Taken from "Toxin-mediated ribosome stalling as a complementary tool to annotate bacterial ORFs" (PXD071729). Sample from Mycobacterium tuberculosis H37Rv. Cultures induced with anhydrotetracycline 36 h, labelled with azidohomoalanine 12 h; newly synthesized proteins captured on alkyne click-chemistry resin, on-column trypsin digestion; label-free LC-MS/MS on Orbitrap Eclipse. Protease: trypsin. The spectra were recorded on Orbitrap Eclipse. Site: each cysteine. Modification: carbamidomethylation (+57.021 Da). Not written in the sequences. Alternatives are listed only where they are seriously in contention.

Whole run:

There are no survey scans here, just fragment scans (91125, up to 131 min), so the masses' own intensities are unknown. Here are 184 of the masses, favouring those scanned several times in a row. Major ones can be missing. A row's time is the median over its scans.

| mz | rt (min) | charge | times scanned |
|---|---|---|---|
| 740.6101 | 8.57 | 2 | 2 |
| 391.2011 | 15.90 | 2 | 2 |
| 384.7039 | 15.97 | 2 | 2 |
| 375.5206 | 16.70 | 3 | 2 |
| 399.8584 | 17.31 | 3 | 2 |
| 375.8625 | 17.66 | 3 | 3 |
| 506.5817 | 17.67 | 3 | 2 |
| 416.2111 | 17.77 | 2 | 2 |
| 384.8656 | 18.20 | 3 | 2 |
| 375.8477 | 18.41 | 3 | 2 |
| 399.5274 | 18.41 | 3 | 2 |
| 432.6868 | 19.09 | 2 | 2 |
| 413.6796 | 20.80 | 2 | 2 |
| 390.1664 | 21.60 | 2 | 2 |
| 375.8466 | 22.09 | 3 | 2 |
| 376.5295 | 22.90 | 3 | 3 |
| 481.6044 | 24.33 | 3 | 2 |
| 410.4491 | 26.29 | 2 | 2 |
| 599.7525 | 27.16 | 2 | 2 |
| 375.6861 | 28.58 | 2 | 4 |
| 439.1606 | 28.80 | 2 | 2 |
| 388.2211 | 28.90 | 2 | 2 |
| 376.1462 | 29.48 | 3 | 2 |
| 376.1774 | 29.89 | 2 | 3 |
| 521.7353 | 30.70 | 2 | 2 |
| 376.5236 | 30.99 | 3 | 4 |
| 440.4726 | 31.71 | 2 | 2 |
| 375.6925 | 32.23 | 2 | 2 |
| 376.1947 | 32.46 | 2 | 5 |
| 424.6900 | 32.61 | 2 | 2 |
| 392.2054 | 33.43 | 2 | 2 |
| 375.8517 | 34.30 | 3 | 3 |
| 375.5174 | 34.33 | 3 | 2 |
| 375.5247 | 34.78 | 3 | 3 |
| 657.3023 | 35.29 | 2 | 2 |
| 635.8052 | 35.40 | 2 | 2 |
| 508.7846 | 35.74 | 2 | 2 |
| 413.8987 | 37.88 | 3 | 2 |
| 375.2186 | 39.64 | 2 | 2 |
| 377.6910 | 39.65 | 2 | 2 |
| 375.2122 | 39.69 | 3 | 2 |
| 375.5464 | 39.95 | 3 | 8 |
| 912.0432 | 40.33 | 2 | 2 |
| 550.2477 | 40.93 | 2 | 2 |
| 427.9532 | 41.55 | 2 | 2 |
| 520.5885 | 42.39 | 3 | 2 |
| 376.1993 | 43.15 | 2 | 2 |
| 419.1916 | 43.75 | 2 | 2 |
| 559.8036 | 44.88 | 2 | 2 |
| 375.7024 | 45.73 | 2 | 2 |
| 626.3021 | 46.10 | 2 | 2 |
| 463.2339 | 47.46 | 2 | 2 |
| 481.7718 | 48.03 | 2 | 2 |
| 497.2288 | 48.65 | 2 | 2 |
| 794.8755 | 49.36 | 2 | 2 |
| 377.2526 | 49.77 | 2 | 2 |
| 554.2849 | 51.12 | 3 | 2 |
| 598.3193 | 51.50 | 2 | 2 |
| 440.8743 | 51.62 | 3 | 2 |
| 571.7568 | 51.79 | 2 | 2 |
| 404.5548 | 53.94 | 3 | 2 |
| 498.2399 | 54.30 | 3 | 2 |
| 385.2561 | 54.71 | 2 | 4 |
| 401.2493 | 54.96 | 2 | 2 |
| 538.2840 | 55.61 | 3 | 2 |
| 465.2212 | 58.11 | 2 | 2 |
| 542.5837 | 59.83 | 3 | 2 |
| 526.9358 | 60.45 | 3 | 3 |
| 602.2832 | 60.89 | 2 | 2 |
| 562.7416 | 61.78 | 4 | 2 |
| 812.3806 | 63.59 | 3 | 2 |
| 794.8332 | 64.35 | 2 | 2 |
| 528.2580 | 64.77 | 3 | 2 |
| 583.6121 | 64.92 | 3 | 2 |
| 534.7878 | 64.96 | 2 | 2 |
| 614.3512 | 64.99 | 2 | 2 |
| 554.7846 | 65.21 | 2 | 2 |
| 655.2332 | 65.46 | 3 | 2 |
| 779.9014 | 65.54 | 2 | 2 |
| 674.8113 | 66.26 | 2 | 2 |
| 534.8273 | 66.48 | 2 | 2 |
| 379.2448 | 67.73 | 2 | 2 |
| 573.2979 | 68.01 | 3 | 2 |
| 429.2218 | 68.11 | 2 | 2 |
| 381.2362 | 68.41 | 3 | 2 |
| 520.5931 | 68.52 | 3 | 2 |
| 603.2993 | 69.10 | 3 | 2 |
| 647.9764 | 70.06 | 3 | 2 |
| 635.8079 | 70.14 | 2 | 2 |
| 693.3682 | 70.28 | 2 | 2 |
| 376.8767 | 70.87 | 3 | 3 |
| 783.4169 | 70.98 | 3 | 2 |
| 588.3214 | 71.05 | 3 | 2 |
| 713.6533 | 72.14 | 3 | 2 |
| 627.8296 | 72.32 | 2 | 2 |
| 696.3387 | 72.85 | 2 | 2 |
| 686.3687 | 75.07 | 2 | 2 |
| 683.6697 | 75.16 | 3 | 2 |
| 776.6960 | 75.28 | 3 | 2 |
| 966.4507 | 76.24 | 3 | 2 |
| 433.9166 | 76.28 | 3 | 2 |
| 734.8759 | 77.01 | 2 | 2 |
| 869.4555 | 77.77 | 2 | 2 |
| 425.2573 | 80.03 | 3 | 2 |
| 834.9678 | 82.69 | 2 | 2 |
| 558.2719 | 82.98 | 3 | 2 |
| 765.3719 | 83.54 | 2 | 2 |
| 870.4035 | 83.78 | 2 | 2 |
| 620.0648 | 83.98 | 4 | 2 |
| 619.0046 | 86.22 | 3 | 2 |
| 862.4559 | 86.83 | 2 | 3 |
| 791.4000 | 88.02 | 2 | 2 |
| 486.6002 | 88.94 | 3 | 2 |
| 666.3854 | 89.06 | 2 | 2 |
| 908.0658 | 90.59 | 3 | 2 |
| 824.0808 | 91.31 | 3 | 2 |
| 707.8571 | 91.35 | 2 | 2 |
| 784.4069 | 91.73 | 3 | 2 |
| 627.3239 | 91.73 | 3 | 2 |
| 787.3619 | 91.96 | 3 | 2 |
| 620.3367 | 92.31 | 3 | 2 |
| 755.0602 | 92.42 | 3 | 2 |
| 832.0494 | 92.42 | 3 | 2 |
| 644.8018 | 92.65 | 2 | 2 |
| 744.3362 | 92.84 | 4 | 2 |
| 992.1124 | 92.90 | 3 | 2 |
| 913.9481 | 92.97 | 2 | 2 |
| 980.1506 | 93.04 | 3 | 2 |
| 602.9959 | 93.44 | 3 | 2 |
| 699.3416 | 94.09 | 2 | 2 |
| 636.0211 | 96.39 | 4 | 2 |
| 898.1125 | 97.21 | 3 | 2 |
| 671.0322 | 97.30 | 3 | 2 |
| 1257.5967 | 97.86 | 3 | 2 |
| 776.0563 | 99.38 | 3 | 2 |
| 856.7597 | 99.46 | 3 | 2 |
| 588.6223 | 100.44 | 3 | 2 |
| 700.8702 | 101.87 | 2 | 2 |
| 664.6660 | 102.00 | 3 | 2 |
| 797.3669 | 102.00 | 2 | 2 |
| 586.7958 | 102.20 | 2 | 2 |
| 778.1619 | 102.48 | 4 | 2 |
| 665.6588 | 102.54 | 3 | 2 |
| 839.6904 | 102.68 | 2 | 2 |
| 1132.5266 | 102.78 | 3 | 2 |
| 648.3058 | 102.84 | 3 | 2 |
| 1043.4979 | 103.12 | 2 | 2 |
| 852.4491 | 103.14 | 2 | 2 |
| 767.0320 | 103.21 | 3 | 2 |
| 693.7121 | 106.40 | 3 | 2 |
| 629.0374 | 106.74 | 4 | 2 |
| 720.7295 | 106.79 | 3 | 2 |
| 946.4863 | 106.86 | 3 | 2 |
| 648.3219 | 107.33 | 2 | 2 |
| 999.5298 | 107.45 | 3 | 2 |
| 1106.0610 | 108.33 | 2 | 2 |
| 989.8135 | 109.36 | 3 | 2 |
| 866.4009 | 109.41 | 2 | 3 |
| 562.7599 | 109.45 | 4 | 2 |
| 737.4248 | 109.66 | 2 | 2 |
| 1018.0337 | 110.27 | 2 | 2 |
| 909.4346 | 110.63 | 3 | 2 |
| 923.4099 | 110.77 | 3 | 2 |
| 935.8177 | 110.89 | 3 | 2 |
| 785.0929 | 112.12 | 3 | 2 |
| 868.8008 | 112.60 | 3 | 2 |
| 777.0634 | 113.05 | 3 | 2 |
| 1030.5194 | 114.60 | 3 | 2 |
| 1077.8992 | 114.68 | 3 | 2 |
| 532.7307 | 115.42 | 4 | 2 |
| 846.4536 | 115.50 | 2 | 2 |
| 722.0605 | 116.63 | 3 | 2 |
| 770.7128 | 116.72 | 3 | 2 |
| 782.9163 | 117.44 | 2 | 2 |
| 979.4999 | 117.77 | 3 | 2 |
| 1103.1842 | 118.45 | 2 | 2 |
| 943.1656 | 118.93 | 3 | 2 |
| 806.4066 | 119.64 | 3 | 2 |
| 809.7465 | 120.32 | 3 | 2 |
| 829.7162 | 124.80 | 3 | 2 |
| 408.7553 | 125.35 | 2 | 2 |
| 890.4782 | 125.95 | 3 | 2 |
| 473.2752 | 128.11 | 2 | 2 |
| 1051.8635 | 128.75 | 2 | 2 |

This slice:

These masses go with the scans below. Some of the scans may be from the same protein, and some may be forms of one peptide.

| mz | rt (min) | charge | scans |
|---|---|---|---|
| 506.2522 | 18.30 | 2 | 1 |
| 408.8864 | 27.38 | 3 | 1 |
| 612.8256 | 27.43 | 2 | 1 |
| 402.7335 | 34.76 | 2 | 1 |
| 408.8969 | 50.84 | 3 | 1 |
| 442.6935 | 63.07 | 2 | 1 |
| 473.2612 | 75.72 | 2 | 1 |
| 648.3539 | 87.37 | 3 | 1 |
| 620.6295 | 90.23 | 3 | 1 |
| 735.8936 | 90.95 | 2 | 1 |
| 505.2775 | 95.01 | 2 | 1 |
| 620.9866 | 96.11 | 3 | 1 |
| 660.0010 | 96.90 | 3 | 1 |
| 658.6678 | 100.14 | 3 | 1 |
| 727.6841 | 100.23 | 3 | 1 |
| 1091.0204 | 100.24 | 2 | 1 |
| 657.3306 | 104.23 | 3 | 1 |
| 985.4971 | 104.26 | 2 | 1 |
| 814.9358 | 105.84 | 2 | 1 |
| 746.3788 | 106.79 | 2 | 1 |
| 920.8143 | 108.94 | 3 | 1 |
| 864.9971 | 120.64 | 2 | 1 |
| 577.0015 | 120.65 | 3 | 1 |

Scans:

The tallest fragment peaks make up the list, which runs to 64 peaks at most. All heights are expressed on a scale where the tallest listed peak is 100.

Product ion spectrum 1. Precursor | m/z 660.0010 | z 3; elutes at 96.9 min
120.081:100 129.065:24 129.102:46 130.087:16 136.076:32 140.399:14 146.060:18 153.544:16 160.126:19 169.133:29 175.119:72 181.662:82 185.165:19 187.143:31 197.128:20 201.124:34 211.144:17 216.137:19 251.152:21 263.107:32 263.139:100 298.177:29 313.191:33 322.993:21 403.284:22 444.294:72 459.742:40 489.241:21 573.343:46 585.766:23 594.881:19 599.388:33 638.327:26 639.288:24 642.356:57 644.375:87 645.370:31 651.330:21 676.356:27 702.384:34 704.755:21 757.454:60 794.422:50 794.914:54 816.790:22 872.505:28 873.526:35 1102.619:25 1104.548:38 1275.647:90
Peptide matches:
  AGFDPSKPCAW[Trp->Kynurenin]LAEGLVR (very likely, 85%)
  other (long shot, 15%)
Protein: Putative S-adenosyl-L-methionine-dependent methyltransferase Rv3767c (Rv3767c, P9WFH5)
Peak identities: 175.12: y1+ | 444.29: y4+ | 573.34: y5+ | 644.38: y6+ | 757.45: y7+ | 1275.65: y11+ | 638.33: y11++ | 702.38: y12++ | 794.42: y14++ | 129.07: b2+ | 120.08: immonium F

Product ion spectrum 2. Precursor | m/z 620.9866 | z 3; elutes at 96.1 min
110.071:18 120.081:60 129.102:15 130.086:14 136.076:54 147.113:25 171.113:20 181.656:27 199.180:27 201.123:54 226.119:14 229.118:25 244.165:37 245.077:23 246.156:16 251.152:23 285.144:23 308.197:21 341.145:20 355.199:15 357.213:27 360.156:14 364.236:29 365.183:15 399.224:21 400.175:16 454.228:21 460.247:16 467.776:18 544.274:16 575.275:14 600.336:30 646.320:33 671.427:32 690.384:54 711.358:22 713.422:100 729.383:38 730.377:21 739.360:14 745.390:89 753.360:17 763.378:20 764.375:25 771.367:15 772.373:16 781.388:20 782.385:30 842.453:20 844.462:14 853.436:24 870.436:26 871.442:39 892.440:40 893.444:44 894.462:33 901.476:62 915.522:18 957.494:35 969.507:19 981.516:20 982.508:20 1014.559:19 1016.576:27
Peptide matches:
  LPW[Trp->Kynurenin]PDGTVVYELDQPK (long shot, 35%)
  other (likely, 65%)
Protein: Putative S-adenosyl-L-methionine-dependent methyltransferase Rv3767c (Rv3767c, P9WFH5), if the peptide is right
Peak identities: 147.11: y1+ | 244.17: y2+ | 600.34: y5+ | 729.38: y6+ | 892.44: y7+ | 771.37: b7+ | 870.44: b8+ | 969.51: b9+ | 129.10: y1-H2O+ | 130.09: y1-NH3+ | 355.20: y3-NH3+ | 753.36: b7-H2O+ | 136.08: immonium Y | 893.44: y7+ M+1

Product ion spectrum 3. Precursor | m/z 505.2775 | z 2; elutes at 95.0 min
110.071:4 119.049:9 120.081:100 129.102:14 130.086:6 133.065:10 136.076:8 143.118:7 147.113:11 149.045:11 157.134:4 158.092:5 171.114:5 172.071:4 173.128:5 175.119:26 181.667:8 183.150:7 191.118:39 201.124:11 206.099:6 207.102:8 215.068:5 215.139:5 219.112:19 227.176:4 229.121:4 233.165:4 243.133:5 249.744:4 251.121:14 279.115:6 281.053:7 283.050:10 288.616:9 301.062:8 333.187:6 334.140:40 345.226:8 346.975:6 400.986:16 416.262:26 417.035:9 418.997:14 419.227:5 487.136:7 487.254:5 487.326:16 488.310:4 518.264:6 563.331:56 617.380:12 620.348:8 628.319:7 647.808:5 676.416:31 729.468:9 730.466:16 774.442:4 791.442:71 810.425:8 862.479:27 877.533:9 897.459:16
Peptide matches:
  FADLFAAVR (near certain, 99%)
Protein: Probable transcriptional regulatory protein (Probably TetR-family) (Rv3167c, O53317)
Peak identities: 175.12: y1+ | 345.23: y3+ | 416.26: y4+ | 563.33: y5+ | 676.42: y6+ | 791.44: y7+ | 862.48: y8+ | 219.11: b2+ | 334.14: b3+ | 158.09: y1-NH3+ | 191.12: a2+ | 143.12: internal-AV-CO | 171.11: internal-AV | 201.12: internal-DL-CO | 229.12: internal-DL | 120.08: immonium F

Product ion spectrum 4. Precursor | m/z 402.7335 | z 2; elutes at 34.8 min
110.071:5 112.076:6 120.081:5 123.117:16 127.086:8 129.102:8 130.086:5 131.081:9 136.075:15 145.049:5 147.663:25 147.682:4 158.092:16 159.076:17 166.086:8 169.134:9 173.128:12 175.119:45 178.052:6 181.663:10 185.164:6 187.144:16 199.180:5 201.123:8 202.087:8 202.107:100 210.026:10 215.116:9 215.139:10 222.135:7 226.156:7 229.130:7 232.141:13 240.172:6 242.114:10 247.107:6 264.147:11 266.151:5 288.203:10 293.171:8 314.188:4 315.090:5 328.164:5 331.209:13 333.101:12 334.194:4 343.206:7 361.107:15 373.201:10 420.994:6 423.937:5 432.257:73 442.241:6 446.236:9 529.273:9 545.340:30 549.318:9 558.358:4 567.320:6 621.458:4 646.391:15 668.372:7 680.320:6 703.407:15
Peptide matches:
  TGTLTVGR (near certain, 99%)
Protein: Manganese-exporting P-type ATPase (ctpC, P9WPT5)
Peak identities: 175.12: y1+ | 232.14: y2+ | 331.21: y3+ | 432.26: y4+ | 545.34: y5+ | 646.39: y6+ | 703.41: y7+ | 159.08: b2+ | 158.09: y1-NH3+ | 215.12: y2-NH3+ | 343.21: y7-H2O++ | 242.11: b3-H2O+ | 131.08: a2+

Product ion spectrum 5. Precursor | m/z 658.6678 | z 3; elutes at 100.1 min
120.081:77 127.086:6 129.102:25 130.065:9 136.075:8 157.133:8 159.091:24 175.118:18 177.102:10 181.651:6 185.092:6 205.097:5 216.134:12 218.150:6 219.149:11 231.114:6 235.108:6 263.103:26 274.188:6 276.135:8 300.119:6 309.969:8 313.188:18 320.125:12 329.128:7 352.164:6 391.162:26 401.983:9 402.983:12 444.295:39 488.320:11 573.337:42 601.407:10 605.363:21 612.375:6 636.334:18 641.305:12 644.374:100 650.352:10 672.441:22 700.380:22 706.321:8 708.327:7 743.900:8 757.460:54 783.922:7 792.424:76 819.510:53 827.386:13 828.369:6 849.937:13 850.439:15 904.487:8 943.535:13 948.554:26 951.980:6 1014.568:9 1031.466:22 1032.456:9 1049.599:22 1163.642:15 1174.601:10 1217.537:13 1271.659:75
Relative to scan 1, this peptide measures about 4.00 Da lighter. The peaks in common include that scan's y1+, y4+, y5+, y6+ and y7+. Shifted by that mass, divided by the ion's charge: scan 1's y11+ to 1271.66, y11++ to 636.33, y12++ to 700.38, y14++ to 792.42.
Peptide matches:
  AGFDPSKPCAWLAEGLVR (near certain, 99%)
Protein: Putative S-adenosyl-L-methionine-dependent methyltransferase Rv3767c (Rv3767c, P9WFH5)
Peak identities: 175.12: y1+ | 274.19: y2+ | 444.30: y4+ | 573.34: y5+ | 644.37: y6+ | 757.46: y7+ | 943.54: y8+ | 1014.57: y9+ | 1174.60: y10+ | 1271.66: y11+ | 636.33: y11++ | 700.38: y12++ | 743.90: y13++ | 792.42: y14++ | 849.94: y15++ | 951.98: y17++ | 276.14: b3+ | 391.16: b4+ | 1031.47: b10+ | 1217.54: b11+ | 177.10: internal-GF-CO | 185.09: internal-PS | 205.10: internal-GF | 216.13: internal-SK | 235.11: internal-FD-CO | 263.10: internal-FD | 300.12: internal-DPS | 313.19: internal-PSK | 320.13: internal-GFD | 329.13: internal-PCA | 641.31: internal-PSKPCA | 120.08: immonium F | 159.09: immonium W | 850.44: y15++ M+1

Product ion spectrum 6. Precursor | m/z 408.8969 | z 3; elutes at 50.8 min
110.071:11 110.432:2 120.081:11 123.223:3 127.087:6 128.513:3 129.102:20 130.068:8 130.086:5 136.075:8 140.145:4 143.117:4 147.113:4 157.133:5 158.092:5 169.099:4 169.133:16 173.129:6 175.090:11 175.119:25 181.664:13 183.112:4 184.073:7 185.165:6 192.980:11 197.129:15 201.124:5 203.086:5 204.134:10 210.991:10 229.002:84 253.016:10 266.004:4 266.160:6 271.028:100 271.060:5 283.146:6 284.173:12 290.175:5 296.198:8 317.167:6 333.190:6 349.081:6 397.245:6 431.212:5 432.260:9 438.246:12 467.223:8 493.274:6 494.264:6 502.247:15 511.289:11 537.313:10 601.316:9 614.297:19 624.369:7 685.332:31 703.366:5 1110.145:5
Peptide matches:
  PVVTNIVAM[Oxidation]HK (near certain, 99%)
Protein: Manganese-exporting P-type ATPase (ctpC, P9WPT5)
Peak identities: 147.11: y1+ | 284.17: y2+ | 431.21: y3+ | 502.25: y4+ | 601.32: y5+ | 197.13: b2+ | 296.20: b3+ | 397.25: b4+ | 511.29: b5+ | 624.37: b6+ | 129.10: y1-H2O+ | 130.09: y1-NH3+ | 266.16: y2-H2O+ | 438.25: y4-CH4SO+ | 537.31: y5-CH4SO+ | 493.27: b5-H2O+ | 494.26: b5-NH3+ | 169.13: a2+ | 110.07: immonium H

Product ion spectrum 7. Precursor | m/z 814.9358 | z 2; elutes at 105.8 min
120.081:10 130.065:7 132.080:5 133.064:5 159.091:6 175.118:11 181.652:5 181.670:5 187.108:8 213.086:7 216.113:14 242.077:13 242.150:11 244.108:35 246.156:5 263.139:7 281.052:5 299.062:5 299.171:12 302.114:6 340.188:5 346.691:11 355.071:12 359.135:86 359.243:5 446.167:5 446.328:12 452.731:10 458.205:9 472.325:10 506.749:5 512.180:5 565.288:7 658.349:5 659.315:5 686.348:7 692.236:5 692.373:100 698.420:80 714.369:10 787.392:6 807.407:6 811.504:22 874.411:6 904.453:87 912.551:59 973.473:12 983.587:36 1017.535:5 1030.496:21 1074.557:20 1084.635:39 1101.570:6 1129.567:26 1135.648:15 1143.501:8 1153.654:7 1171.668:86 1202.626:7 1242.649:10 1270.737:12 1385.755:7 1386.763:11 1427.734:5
Peptide matches:
  GWDVSTATLPELLAR (near certain, 99%)
Protein: Putative S-adenosyl-L-methionine-dependent methyltransferase Rv3767c (Rv3767c, P9WFH5)
Peak identities: 175.12: y1+ | 246.16: y2+ | 359.24: y3+ | 472.33: y4+ | 698.42: y6+ | 811.50: y7+ | 912.55: y8+ | 983.59: y9+ | 1084.64: y10+ | 1171.67: y11+ | 1270.74: y12+ | 1385.76: y13+ | 244.11: b2+ | 359.14: b3+ | 458.21: b4+ | 1153.65: y11-H2O+ | 216.11: a2+ | 187.11: internal-VS | 302.11: internal-WD | 340.19: internal-LPE | 159.09: immonium W | 1386.76: y13+ M+1
Probable second peptide in the scan: TSSVFHTNVGVLQGLPDPFTATR (3+), giving 659.32: b6+ | 692.37: y6+ | 874.41: b8+ | 904.45: y8+ | 973.47: b9+ | 1017.54: y9+ | 1030.50: b10+ | 1074.56: y10+ | 1129.57: b11+ | 1242.65: b12+ | 1427.73: b14+

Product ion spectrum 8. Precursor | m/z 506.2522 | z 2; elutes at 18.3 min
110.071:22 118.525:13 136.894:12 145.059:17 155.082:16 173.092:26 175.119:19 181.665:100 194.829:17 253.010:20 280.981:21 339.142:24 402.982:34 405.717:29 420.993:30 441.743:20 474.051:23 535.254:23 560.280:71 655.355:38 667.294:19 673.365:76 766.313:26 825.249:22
Peptide matches:
  GGSHLEQAGR (very likely, 90%)
Protein: Manganese-exporting P-type ATPase (ctpC, P9WPT5)
Peak identities: 175.12: y1+ | 560.28: y5+ | 673.37: y6+ | 405.72: y7++ | 339.14: b4+ | 655.36: y6-H2O+ | 110.07: immonium H

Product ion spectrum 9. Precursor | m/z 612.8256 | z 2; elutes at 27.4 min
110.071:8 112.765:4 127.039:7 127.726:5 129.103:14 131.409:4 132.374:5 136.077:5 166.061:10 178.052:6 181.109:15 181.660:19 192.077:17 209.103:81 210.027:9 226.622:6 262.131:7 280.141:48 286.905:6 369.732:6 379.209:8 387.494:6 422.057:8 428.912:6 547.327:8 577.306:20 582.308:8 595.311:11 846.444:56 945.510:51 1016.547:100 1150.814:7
Peptide matches:
  AHAVGNQTTIGR (very likely, 90%)
Protein: Manganese-exporting P-type ATPase (ctpC, P9WPT5)
Peak identities: 846.44: y8+ | 945.51: y9+ | 1016.55: y10+ | 577.31: y11++ | 209.10: b2+ | 280.14: b3+ | 379.21: b4+ | 262.13: b3-H2O+ | 181.11: a2+ | 110.07: immonium H

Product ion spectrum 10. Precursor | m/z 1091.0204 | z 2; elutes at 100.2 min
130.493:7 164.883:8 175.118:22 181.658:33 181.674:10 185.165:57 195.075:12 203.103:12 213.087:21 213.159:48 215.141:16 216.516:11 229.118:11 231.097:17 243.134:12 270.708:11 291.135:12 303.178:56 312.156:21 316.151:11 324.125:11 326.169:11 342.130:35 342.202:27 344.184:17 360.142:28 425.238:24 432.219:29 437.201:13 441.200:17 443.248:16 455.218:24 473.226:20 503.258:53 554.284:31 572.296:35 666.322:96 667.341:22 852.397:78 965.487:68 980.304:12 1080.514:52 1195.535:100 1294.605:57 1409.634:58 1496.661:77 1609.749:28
Peptide matches:
  LVETEISDVDDLWYAEQR (near certain, 99%)
Protein: Putative S-adenosyl-L-methionine-dependent methyltransferase Rv3767c (Rv3767c, P9WFH5)
Peak identities: 175.12: y1+ | 303.18: y2+ | 432.22: y3+ | 503.26: y4+ | 666.32: y5+ | 852.40: y6+ | 965.49: y7+ | 1080.51: y8+ | 1195.54: y9+ | 1294.61: y10+ | 1409.63: y11+ | 1496.66: y12+ | 1609.75: y13+ | 213.16: b2+ | 342.20: b3+ | 443.25: b4+ | 572.30: b5+ | 425.24: b4-H2O+ | 554.28: b5-H2O+ | 185.17: a2+ | 203.10: internal-ET-CO | 213.09: internal-ET-H2O | 215.14: internal-EI-CO | 229.12: internal-VE | 231.10: internal-ET | 243.13: internal-EI | 316.15: internal-ISD | 326.17: internal-TEI-H2O | 342.13: internal-ETE-H2O | 344.18: internal-TEI | 360.14: internal-ETE | 473.23: internal-ETEI

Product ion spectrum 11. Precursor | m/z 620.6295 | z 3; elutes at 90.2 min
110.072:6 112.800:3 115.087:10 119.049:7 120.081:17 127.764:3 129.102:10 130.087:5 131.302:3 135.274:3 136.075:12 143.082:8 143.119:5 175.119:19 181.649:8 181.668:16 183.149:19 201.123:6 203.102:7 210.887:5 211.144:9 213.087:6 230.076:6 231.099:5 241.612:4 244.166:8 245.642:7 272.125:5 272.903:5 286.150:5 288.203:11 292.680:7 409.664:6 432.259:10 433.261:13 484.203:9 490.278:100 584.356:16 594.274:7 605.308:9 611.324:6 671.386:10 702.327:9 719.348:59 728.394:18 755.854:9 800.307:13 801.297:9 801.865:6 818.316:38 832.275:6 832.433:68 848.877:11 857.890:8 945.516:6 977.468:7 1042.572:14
Peptide matches:
  AAETESDNPLINDPFAR (near certain, 99%)
Protein: Putative S-adenosyl-L-methionine-dependent methyltransferase Rv3767c (Rv3767c, P9WFH5)
Peak identities: 175.12: y1+ | 490.28: y4+ | 245.64: y4++ | 605.31: y5+ | 719.35: y6+ | 832.43: y7+ | 945.52: y8+ | 1042.57: y9+ | 143.08: b2+ | 272.13: b3+ | 818.32: b8+ | 702.33: y6-NH3+ | 484.20: b5-H2O+ | 800.31: b8-H2O+ | 801.30: b8-NH3+ | 115.09: a2+ | 183.15: internal-PL-CO | 203.10: internal-ET-CO | 211.14: internal-PL | 213.09: internal-DP | 230.08: internal-DN | 231.10: internal-ET | 120.08: immonium F

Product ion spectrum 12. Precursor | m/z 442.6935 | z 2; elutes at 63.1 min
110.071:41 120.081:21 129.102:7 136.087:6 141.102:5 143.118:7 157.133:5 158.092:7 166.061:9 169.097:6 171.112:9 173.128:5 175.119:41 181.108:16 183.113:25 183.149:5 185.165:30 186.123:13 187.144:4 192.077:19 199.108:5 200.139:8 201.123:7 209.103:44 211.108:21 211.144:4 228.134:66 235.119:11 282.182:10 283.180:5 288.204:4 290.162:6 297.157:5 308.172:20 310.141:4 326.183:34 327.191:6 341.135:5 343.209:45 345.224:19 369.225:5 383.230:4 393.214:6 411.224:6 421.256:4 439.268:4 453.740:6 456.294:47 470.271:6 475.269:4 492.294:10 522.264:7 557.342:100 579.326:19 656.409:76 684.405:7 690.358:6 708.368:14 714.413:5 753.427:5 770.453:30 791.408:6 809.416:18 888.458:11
Peptide matches: no reliable match
Several fragments fit a peptide of similar m/z: LVAHPTESFGLR (3+), giving 175.12: y1+ | 288.20: y2+ | 345.22: y3+ | 421.26: b4+ | 492.29: y4+ | 579.33: y5+ | 708.37: y6+ | 809.42: y7+

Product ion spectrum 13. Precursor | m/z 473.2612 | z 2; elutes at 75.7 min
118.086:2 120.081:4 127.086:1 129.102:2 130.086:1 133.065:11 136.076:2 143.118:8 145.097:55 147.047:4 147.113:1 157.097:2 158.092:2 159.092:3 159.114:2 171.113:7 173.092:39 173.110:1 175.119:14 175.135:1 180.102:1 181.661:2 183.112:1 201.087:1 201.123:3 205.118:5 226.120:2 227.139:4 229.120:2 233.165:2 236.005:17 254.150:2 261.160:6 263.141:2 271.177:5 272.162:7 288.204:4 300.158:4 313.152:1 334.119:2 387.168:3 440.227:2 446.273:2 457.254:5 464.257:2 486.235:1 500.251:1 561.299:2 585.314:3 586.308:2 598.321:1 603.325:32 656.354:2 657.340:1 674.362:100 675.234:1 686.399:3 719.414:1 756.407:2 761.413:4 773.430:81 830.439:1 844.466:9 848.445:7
Peptide matches:
  TAVAEWLR (near certain, 99%)
Protein: Putative S-adenosyl-L-methionine-dependent methyltransferase Rv3767c (Rv3767c, P9WFH5)
Peak identities: 175.12: y1+ | 288.20: y2+ | 603.33: y4+ | 674.36: y5+ | 773.43: y6+ | 844.47: y7+ | 173.09: b2+ | 272.16: b3+ | 158.09: y1-NH3+ | 271.18: y2-NH3+ | 457.25: y3-NH3+ | 585.31: y4-H2O+ | 656.35: y5-H2O+ | 657.34: y5-NH3+ | 756.41: y6-NH3+ | 254.15: b3-H2O+ | 145.10: a2+ | 464.26: prec-H2O++ | 143.12: internal-AV-CO | 171.11: internal-AV | 201.09: internal-AE | 300.16: internal-VAE | 387.17: internal-AEW | 486.24: internal-VAEW | 500.25: internal-AEWL | 159.09: immonium W

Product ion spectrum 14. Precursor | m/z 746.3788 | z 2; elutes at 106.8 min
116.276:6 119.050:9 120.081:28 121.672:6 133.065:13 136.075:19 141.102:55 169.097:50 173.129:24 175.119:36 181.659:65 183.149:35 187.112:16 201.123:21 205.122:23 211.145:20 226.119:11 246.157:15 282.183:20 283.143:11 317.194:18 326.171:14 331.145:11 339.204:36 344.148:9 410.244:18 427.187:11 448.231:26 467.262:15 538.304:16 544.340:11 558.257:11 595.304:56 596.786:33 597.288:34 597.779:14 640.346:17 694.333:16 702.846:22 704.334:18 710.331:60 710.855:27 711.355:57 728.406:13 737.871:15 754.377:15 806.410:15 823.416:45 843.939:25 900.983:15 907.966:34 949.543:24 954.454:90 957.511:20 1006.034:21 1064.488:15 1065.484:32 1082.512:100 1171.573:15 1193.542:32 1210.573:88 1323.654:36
Peptide matches:
  APIQQMIDFMAAR (near certain, 99%)
Protein: Putative S-adenosyl-L-methionine-dependent methyltransferase Rv3767c (Rv3767c, P9WFH5)
Peak identities: 175.12: y1+ | 246.16: y2+ | 317.19: y3+ | 448.23: y4+ | 595.30: y5+ | 710.33: y6+ | 823.42: y7+ | 954.45: y8+ | 1082.51: y9+ | 1210.57: y10+ | 1323.65: y11+ | 710.86: y12++ | 169.10: b2+ | 282.18: b3+ | 410.24: b4+ | 538.30: b5+ | 1064.49: y9-H2O+ | 1065.48: y9-NH3+ | 1193.54: y10-NH3+ | 596.79: y10-H2O++ | 141.10: a2+ | 737.87: prec-NH3++ | 183.15: internal-PI-CO | 211.15: internal-PI | 339.20: internal-PIQ | 467.26: internal-PIQQ | 120.08: immonium F | 597.29: y10-H2O++ M+1

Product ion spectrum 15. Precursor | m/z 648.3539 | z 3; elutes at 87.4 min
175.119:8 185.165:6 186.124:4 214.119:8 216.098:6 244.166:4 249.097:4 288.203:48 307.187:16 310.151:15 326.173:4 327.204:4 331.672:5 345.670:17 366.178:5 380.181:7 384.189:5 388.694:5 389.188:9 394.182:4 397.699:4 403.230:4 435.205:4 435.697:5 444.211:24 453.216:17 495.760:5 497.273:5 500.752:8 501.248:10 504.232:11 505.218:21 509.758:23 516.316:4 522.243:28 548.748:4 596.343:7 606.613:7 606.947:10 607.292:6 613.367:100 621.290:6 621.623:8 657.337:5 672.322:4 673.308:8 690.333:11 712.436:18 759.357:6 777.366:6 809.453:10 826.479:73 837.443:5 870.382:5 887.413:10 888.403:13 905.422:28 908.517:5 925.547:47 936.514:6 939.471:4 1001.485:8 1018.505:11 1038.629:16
Peptide matches:
  QHGAQPASQLVNVPIDLR (near certain, 99%)
Protein: Putative S-adenosyl-L-methionine-dependent methyltransferase Rv3767c (Rv3767c, P9WFH5)
Peak identities: 175.12: y1+ | 288.20: y2+ | 403.23: y3+ | 516.32: y4+ | 613.37: y5+ | 307.19: y5++ | 712.44: y6+ | 826.48: y7+ | 925.55: y8+ | 1038.63: y9+ | 394.18: b4+ | 522.24: b5+ | 310.15: b6++ | 690.33: b7+ | 345.67: b7++ | 777.37: b8+ | 389.19: b8++ | 905.42: b9+ | 453.22: b9++ | 1018.51: b10+ | 509.76: b10++ | 596.34: y5-NH3+ | 809.45: y7-NH3+ | 908.52: y8-NH3+ | 249.10: b2-NH3+ | 504.23: b5-H2O+ | 505.22: b5-NH3+ | 672.32: b7-H2O+ | 673.31: b7-NH3+ | 759.36: b8-H2O+ | 380.18: b8-H2O++ | 887.41: b9-H2O+ | 888.40: b9-NH3+ | 444.21: b9-H2O++ | 1001.49: b10-NH3+ | 500.75: b10-H2O++ | 501.25: b10-NH3++ | 657.34: b13-NH3++ | 186.12: internal-VN-CO | 214.12: internal-VN | 216.10: internal-SQ | 326.17: internal-PID | 327.20: internal-LVN | 384.19: internal-QPAS | 497.27: internal-PASQL

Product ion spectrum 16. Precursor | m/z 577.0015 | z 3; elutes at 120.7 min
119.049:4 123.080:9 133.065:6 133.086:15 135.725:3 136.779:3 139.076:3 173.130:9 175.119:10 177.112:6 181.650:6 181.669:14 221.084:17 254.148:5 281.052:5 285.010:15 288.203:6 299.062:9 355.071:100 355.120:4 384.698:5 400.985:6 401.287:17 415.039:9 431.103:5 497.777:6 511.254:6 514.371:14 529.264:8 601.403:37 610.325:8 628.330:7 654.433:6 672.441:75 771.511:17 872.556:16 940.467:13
Peptide matches:
  AGTDALVSAATVASLILR (near certain, 99%)
Protein: Manganese-exporting P-type ATPase (ctpC, P9WPT5)
Peak identities: 175.12: y1+ | 288.20: y2+ | 401.29: y3+ | 514.37: y4+ | 601.40: y5+ | 672.44: y6+ | 771.51: y7+ | 872.56: y8+ | 529.26: b6+ | 628.33: b7+ | 654.43: y6-H2O+ | 511.25: b6-H2O+ | 610.33: b7-H2O+ | 940.47: b11-H2O+

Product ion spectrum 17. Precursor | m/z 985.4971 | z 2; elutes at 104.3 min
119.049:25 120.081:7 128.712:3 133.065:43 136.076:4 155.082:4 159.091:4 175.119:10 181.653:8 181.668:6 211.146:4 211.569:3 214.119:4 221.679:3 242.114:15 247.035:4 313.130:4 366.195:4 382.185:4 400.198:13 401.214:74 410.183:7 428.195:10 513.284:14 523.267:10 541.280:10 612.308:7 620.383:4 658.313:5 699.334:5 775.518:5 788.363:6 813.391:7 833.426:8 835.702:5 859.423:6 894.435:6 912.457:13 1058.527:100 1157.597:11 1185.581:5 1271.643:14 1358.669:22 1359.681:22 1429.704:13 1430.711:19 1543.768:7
Peptide matches:
  PGSWLASNVPGAGFLDPER (very likely, 90%)
Protein: Putative S-adenosyl-L-methionine-dependent methyltransferase Rv3767c (Rv3767c, P9WFH5)
Peak identities: 175.12: y1+ | 401.21: y3+ | 833.43: y7+ | 1058.53: y10+ | 1157.60: y11+ | 1271.64: y12+ | 1358.67: y13+ | 1429.70: y14+ | 155.08: b2+ | 242.11: b3+ | 428.20: b4+ | 541.28: b5+ | 612.31: b6+ | 813.39: b8+ | 912.46: b9+ | 410.18: b4-H2O+ | 523.27: b5-H2O+ | 214.12: a3+ | 400.20: a4+ | 513.28: a5+ | 120.08: immonium F | 159.09: immonium W | 1359.68: y13+ M+1 | 1430.71: y14+ M+1

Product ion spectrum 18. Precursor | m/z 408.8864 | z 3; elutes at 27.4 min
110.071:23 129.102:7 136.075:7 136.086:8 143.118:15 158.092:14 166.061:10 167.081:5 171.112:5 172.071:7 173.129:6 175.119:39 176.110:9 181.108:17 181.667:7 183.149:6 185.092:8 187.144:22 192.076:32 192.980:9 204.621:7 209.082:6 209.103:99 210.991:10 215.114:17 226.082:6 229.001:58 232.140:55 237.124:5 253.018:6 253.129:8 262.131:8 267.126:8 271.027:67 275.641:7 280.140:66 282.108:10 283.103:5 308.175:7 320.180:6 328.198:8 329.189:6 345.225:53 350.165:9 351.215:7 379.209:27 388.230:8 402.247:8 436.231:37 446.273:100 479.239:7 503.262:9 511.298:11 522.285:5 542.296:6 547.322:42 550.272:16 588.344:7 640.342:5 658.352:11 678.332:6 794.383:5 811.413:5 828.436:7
Same neutral mass as scan 9, in a different charge state and at about the same time. Shared peaks include scan 9's b2+, b3+ and b4+.
Peptide matches:
  AHAVGNQTTIGR (near certain, 99%)
Protein: Manganese-exporting P-type ATPase (ctpC, P9WPT5)
Peak identities: 175.12: y1+ | 232.14: y2+ | 345.23: y3+ | 446.27: y4+ | 547.32: y5+ | 209.10: b2+ | 280.14: b3+ | 379.21: b4+ | 436.23: b5+ | 550.27: b6+ | 275.64: b6++ | 678.33: b7+ | 158.09: y1-NH3+ | 215.11: y2-NH3+ | 328.20: y3-NH3+ | 658.35: y6-NH3+ | 329.19: y6-H2O++ | 828.44: y8-H2O+ | 262.13: b3-H2O+ | 267.13: b6-NH3++ | 181.11: a2+ | 351.22: a4+ | 143.12: internal-AV-CO | 171.11: internal-AV | 172.07: internal-GN | 308.18: internal-HAV | 110.07: immonium H

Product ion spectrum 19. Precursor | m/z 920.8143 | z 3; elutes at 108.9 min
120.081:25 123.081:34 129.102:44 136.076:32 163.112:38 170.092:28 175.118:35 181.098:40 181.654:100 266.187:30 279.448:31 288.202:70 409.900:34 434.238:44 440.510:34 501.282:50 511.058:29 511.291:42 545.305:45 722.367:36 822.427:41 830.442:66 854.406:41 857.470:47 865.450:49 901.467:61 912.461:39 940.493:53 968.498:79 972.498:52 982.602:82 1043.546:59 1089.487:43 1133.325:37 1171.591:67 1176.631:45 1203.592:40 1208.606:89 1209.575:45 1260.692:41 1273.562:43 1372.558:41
Peptide matches:
  AELVHEAAFPAAPTALQAAAGDIAADIR (very likely, 90%)
Protein: Probable transcriptional regulatory protein (Probably TetR-family) (Rv3167c, O53317)
Peak identities: 175.12: y1+ | 288.20: y2+ | 545.31: y5+ | 830.44: y8+ | 901.47: y9+ | 972.50: y10+ | 1043.55: y11+ | 1171.59: y12+ | 968.50: b9+ | 940.49: a9+ | 120.08: immonium F

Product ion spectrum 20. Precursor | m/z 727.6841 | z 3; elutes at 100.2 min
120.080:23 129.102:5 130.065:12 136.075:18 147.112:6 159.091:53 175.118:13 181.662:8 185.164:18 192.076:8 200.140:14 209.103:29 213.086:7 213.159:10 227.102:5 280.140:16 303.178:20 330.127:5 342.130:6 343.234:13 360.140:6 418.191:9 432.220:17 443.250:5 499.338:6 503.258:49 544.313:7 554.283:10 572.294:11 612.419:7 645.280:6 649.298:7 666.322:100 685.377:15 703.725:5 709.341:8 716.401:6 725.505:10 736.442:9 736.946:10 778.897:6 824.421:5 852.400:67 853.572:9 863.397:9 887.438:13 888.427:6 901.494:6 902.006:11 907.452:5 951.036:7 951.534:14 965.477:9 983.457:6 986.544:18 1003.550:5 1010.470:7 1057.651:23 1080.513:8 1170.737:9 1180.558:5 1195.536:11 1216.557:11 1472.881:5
Same neutral mass as scan 10, in a different charge state and at about the same time. The peaks in common include scan 10's y2+, y3+, y4+, y5+, y6+, y7+, y8+ and y9+.
Peptide matches:
  LVETEISDVDDLWYAEQR (near certain, 99%)
Protein: Putative S-adenosyl-L-methionine-dependent methyltransferase Rv3767c (Rv3767c, P9WFH5)
Peak identities: 175.12: y1+ | 303.18: y2+ | 432.22: y3+ | 503.26: y4+ | 666.32: y5+ | 852.40: y6+ | 965.48: y7+ | 1080.51: y8+ | 1195.54: y9+ | 213.16: b2+ | 443.25: b4+ | 572.29: b5+ | 685.38: b6+ | 887.44: b8+ | 1216.56: b11+ | 649.30: y5-NH3+ | 418.19: y6-NH3++ | 554.28: b5-H2O+ | 185.16: a2+ | 330.13: internal-DVD | 342.13: internal-ETE-H2O | 360.14: internal-ETE | 136.08: immonium Y | 159.09: immonium W
Probable second peptide in the scan: AHAVENSPGFLGFQLLRPVK (3+), giving 147.11: y1+ | 209.10: b2+ | 280.14: b3+ | 343.23: y3+ | 499.34: y4+ | 612.42: y5+ | 725.51: y6+ | 863.40: b9+ | 1010.47: b10+ | 1057.65: y9+ | 1170.74: y10+

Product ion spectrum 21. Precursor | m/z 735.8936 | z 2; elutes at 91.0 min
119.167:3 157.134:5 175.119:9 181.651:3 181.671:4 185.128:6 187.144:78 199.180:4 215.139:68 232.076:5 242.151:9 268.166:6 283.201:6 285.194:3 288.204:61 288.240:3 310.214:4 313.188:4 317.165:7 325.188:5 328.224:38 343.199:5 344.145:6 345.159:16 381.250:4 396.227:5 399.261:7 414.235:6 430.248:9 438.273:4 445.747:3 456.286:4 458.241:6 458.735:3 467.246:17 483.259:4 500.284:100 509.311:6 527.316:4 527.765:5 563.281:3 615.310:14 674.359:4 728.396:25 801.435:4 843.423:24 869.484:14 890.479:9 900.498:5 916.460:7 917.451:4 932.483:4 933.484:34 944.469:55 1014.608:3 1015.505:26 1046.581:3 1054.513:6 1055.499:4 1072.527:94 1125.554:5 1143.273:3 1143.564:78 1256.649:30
Peptide matches:
  TLLAGATDLDPDLR (near certain, 99%)
Protein: Putative S-adenosyl-L-methionine-dependent methyltransferase Rv3767c (Rv3767c, P9WFH5)
Peak identities: 175.12: y1+ | 288.20: y2+ | 500.28: y4+ | 615.31: y5+ | 728.40: y6+ | 843.42: y7+ | 944.47: y8+ | 1015.51: y9+ | 1072.53: y10+ | 1143.56: y11+ | 1256.65: y12+ | 215.14: b2+ | 328.22: b3+ | 399.26: b4+ | 456.29: b5+ | 527.32: b6+ | 483.26: y4-NH3+ | 1054.51: y10-H2O+ | 1055.50: y10-NH3+ | 527.77: y10-H2O++ | 1125.55: y11-H2O+ | 563.28: y11-H2O++ | 310.21: b3-H2O+ | 381.25: b4-H2O+ | 438.27: b5-H2O+ | 509.31: b6-H2O+ | 187.14: a2+ | 157.13: internal-LA-CO | 185.13: internal-LA | 242.15: internal-LAG | 313.19: internal-LAGA | 344.15: internal-DLD

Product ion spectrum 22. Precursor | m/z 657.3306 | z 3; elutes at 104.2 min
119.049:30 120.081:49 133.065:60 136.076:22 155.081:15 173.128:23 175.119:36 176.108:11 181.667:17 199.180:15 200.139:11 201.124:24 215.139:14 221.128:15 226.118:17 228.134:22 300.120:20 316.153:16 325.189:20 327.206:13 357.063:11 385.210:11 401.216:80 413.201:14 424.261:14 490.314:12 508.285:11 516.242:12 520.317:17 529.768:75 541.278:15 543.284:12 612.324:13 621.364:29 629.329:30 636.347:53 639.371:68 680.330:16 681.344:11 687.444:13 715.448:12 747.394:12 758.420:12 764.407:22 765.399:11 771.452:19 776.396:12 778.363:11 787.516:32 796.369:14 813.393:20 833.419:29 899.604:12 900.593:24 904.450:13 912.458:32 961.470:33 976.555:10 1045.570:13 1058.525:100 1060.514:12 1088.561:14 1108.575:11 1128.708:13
Same neutral mass as scan 17, at another charge and at about the same time. Recurring here: that scan's b2+, b5+, b8+, b9+, y1+, y3+, y7+ and y10+.
Peptide matches:
  PGSWLASNVPGAGFLDPER (near certain, 99%)
Protein: Putative S-adenosyl-L-methionine-dependent methyltransferase Rv3767c (Rv3767c, P9WFH5)
Peak identities: 175.12: y1+ | 401.22: y3+ | 516.24: y4+ | 629.33: y5+ | 776.40: y6+ | 833.42: y7+ | 904.45: y8+ | 961.47: y9+ | 1058.53: y10+ | 529.77: y10++ | 155.08: b2+ | 541.28: b5+ | 612.32: b6+ | 813.39: b8+ | 912.46: b9+ | 681.34: b7-H2O+ | 796.37: b8-NH3+ | 226.12: internal-PGA | 325.19: internal-VPGA | 120.08: immonium F

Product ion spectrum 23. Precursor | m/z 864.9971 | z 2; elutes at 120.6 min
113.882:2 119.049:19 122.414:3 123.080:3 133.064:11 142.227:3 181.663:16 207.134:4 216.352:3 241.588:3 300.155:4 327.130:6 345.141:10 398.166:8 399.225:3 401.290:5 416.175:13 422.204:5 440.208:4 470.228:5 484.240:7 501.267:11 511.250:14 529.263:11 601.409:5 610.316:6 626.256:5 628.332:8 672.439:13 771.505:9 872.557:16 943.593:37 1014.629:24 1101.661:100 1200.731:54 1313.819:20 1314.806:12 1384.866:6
Same neutral mass as scan 16, at another charge and at about the same time. Recurring here: scan 16's b6+, b7+, y3+, y5+, y6+, y7+ and y8+.
Peptide matches:
  AGTDALVSAATVASLILR (near certain, 99%)
Protein: Manganese-exporting P-type ATPase (ctpC, P9WPT5)
Peak identities: 401.29: y3+ | 601.41: y5+ | 672.44: y6+ | 771.51: y7+ | 872.56: y8+ | 943.59: y9+ | 1014.63: y10+ | 1101.66: y11+ | 1200.73: y12+ | 1313.82: y13+ | 1384.87: y14+ | 345.14: b4+ | 416.18: b5+ | 529.26: b6+ | 628.33: b7+ | 327.13: b4-H2O+ | 398.17: b5-H2O+ | 511.25: b6-H2O+ | 610.32: b7-H2O+ | 501.27: a6+ | 300.16: internal-DAL | 399.23: internal-DALV

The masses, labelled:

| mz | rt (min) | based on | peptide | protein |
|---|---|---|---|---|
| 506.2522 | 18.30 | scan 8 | GGSHLEQAGR | ctpC |
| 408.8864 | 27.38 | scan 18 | AHAVGNQTTIGR | ctpC |
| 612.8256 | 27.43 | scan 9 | AHAVGNQTTIGR | ctpC |
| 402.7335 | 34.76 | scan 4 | TGTLTVGR | ctpC |
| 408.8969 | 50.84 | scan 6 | PVVTNIVAM[Oxidation]HK | ctpC |
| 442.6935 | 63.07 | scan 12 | unknown | - |
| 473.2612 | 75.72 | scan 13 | TAVAEWLR | Rv3767c |
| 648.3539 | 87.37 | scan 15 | QHGAQPASQLVNVPIDLR | Rv3767c |
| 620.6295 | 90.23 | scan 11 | AAETESDNPLINDPFAR | Rv3767c |
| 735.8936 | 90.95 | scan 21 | TLLAGATDLDPDLR | Rv3767c |
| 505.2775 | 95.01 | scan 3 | FADLFAAVR | Probable transcriptional regulatory protein (Probably TetR-family) (O53317) |
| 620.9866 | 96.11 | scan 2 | LPW[Trp->Kynurenin]PDGTVVYELDQPK (only a guess) | Rv3767c, if the peptide is right |
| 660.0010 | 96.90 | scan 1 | AGFDPSKPCAW[Trp->Kynurenin]LAEGLVR | Rv3767c |
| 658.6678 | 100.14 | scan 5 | AGFDPSKPCAWLAEGLVR | Rv3767c |
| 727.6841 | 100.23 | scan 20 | LVETEISDVDDLWYAEQR | Rv3767c |
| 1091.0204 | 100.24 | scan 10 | LVETEISDVDDLWYAEQR | Rv3767c |
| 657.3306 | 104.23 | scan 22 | PGSWLASNVPGAGFLDPER | Rv3767c |
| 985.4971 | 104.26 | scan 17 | PGSWLASNVPGAGFLDPER | Rv3767c |
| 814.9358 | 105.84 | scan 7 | GWDVSTATLPELLAR | Rv3767c |
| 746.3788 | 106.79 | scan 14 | APIQQMIDFMAAR | Rv3767c |
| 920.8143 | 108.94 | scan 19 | AELVHEAAFPAAPTALQAAAGDIAADIR | Probable transcriptional regulatory protein (Probably TetR-family) (O53317) |
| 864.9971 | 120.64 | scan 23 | AGTDALVSAATVASLILR | ctpC |
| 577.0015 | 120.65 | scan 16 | AGTDALVSAATVASLILR | ctpC |

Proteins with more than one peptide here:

- Scans 1, 5, 7, 10, 11, 13, 14, 15, 17, 20, 21 and 22: 9 peptides of Putative S-adenosyl-L-methionine-dependent methyltransferase Rv3767c (Rv3767c, P9WFH5). These scans cover residues 27-43, 61-87, 146-163, 173-190, 210-228, 246-271 and 274-288 of its 314 residues. Scan 2 may belong here too.
- Scans 3 and 19: 2 peptides of Probable transcriptional regulatory protein (Probably TetR-family) (Rv3167c, O53317). These scans cover residues 66-93 and 133-141 of its 208 residues.
- Scans 4, 6, 8, 9, 16, 18 and 23: 5 peptides of Manganese-exporting P-type ATPase (ctpC, P9WPT5). These scans cover residues 154-171, 298-309, 392-401 and 410-428 of its 718 residues.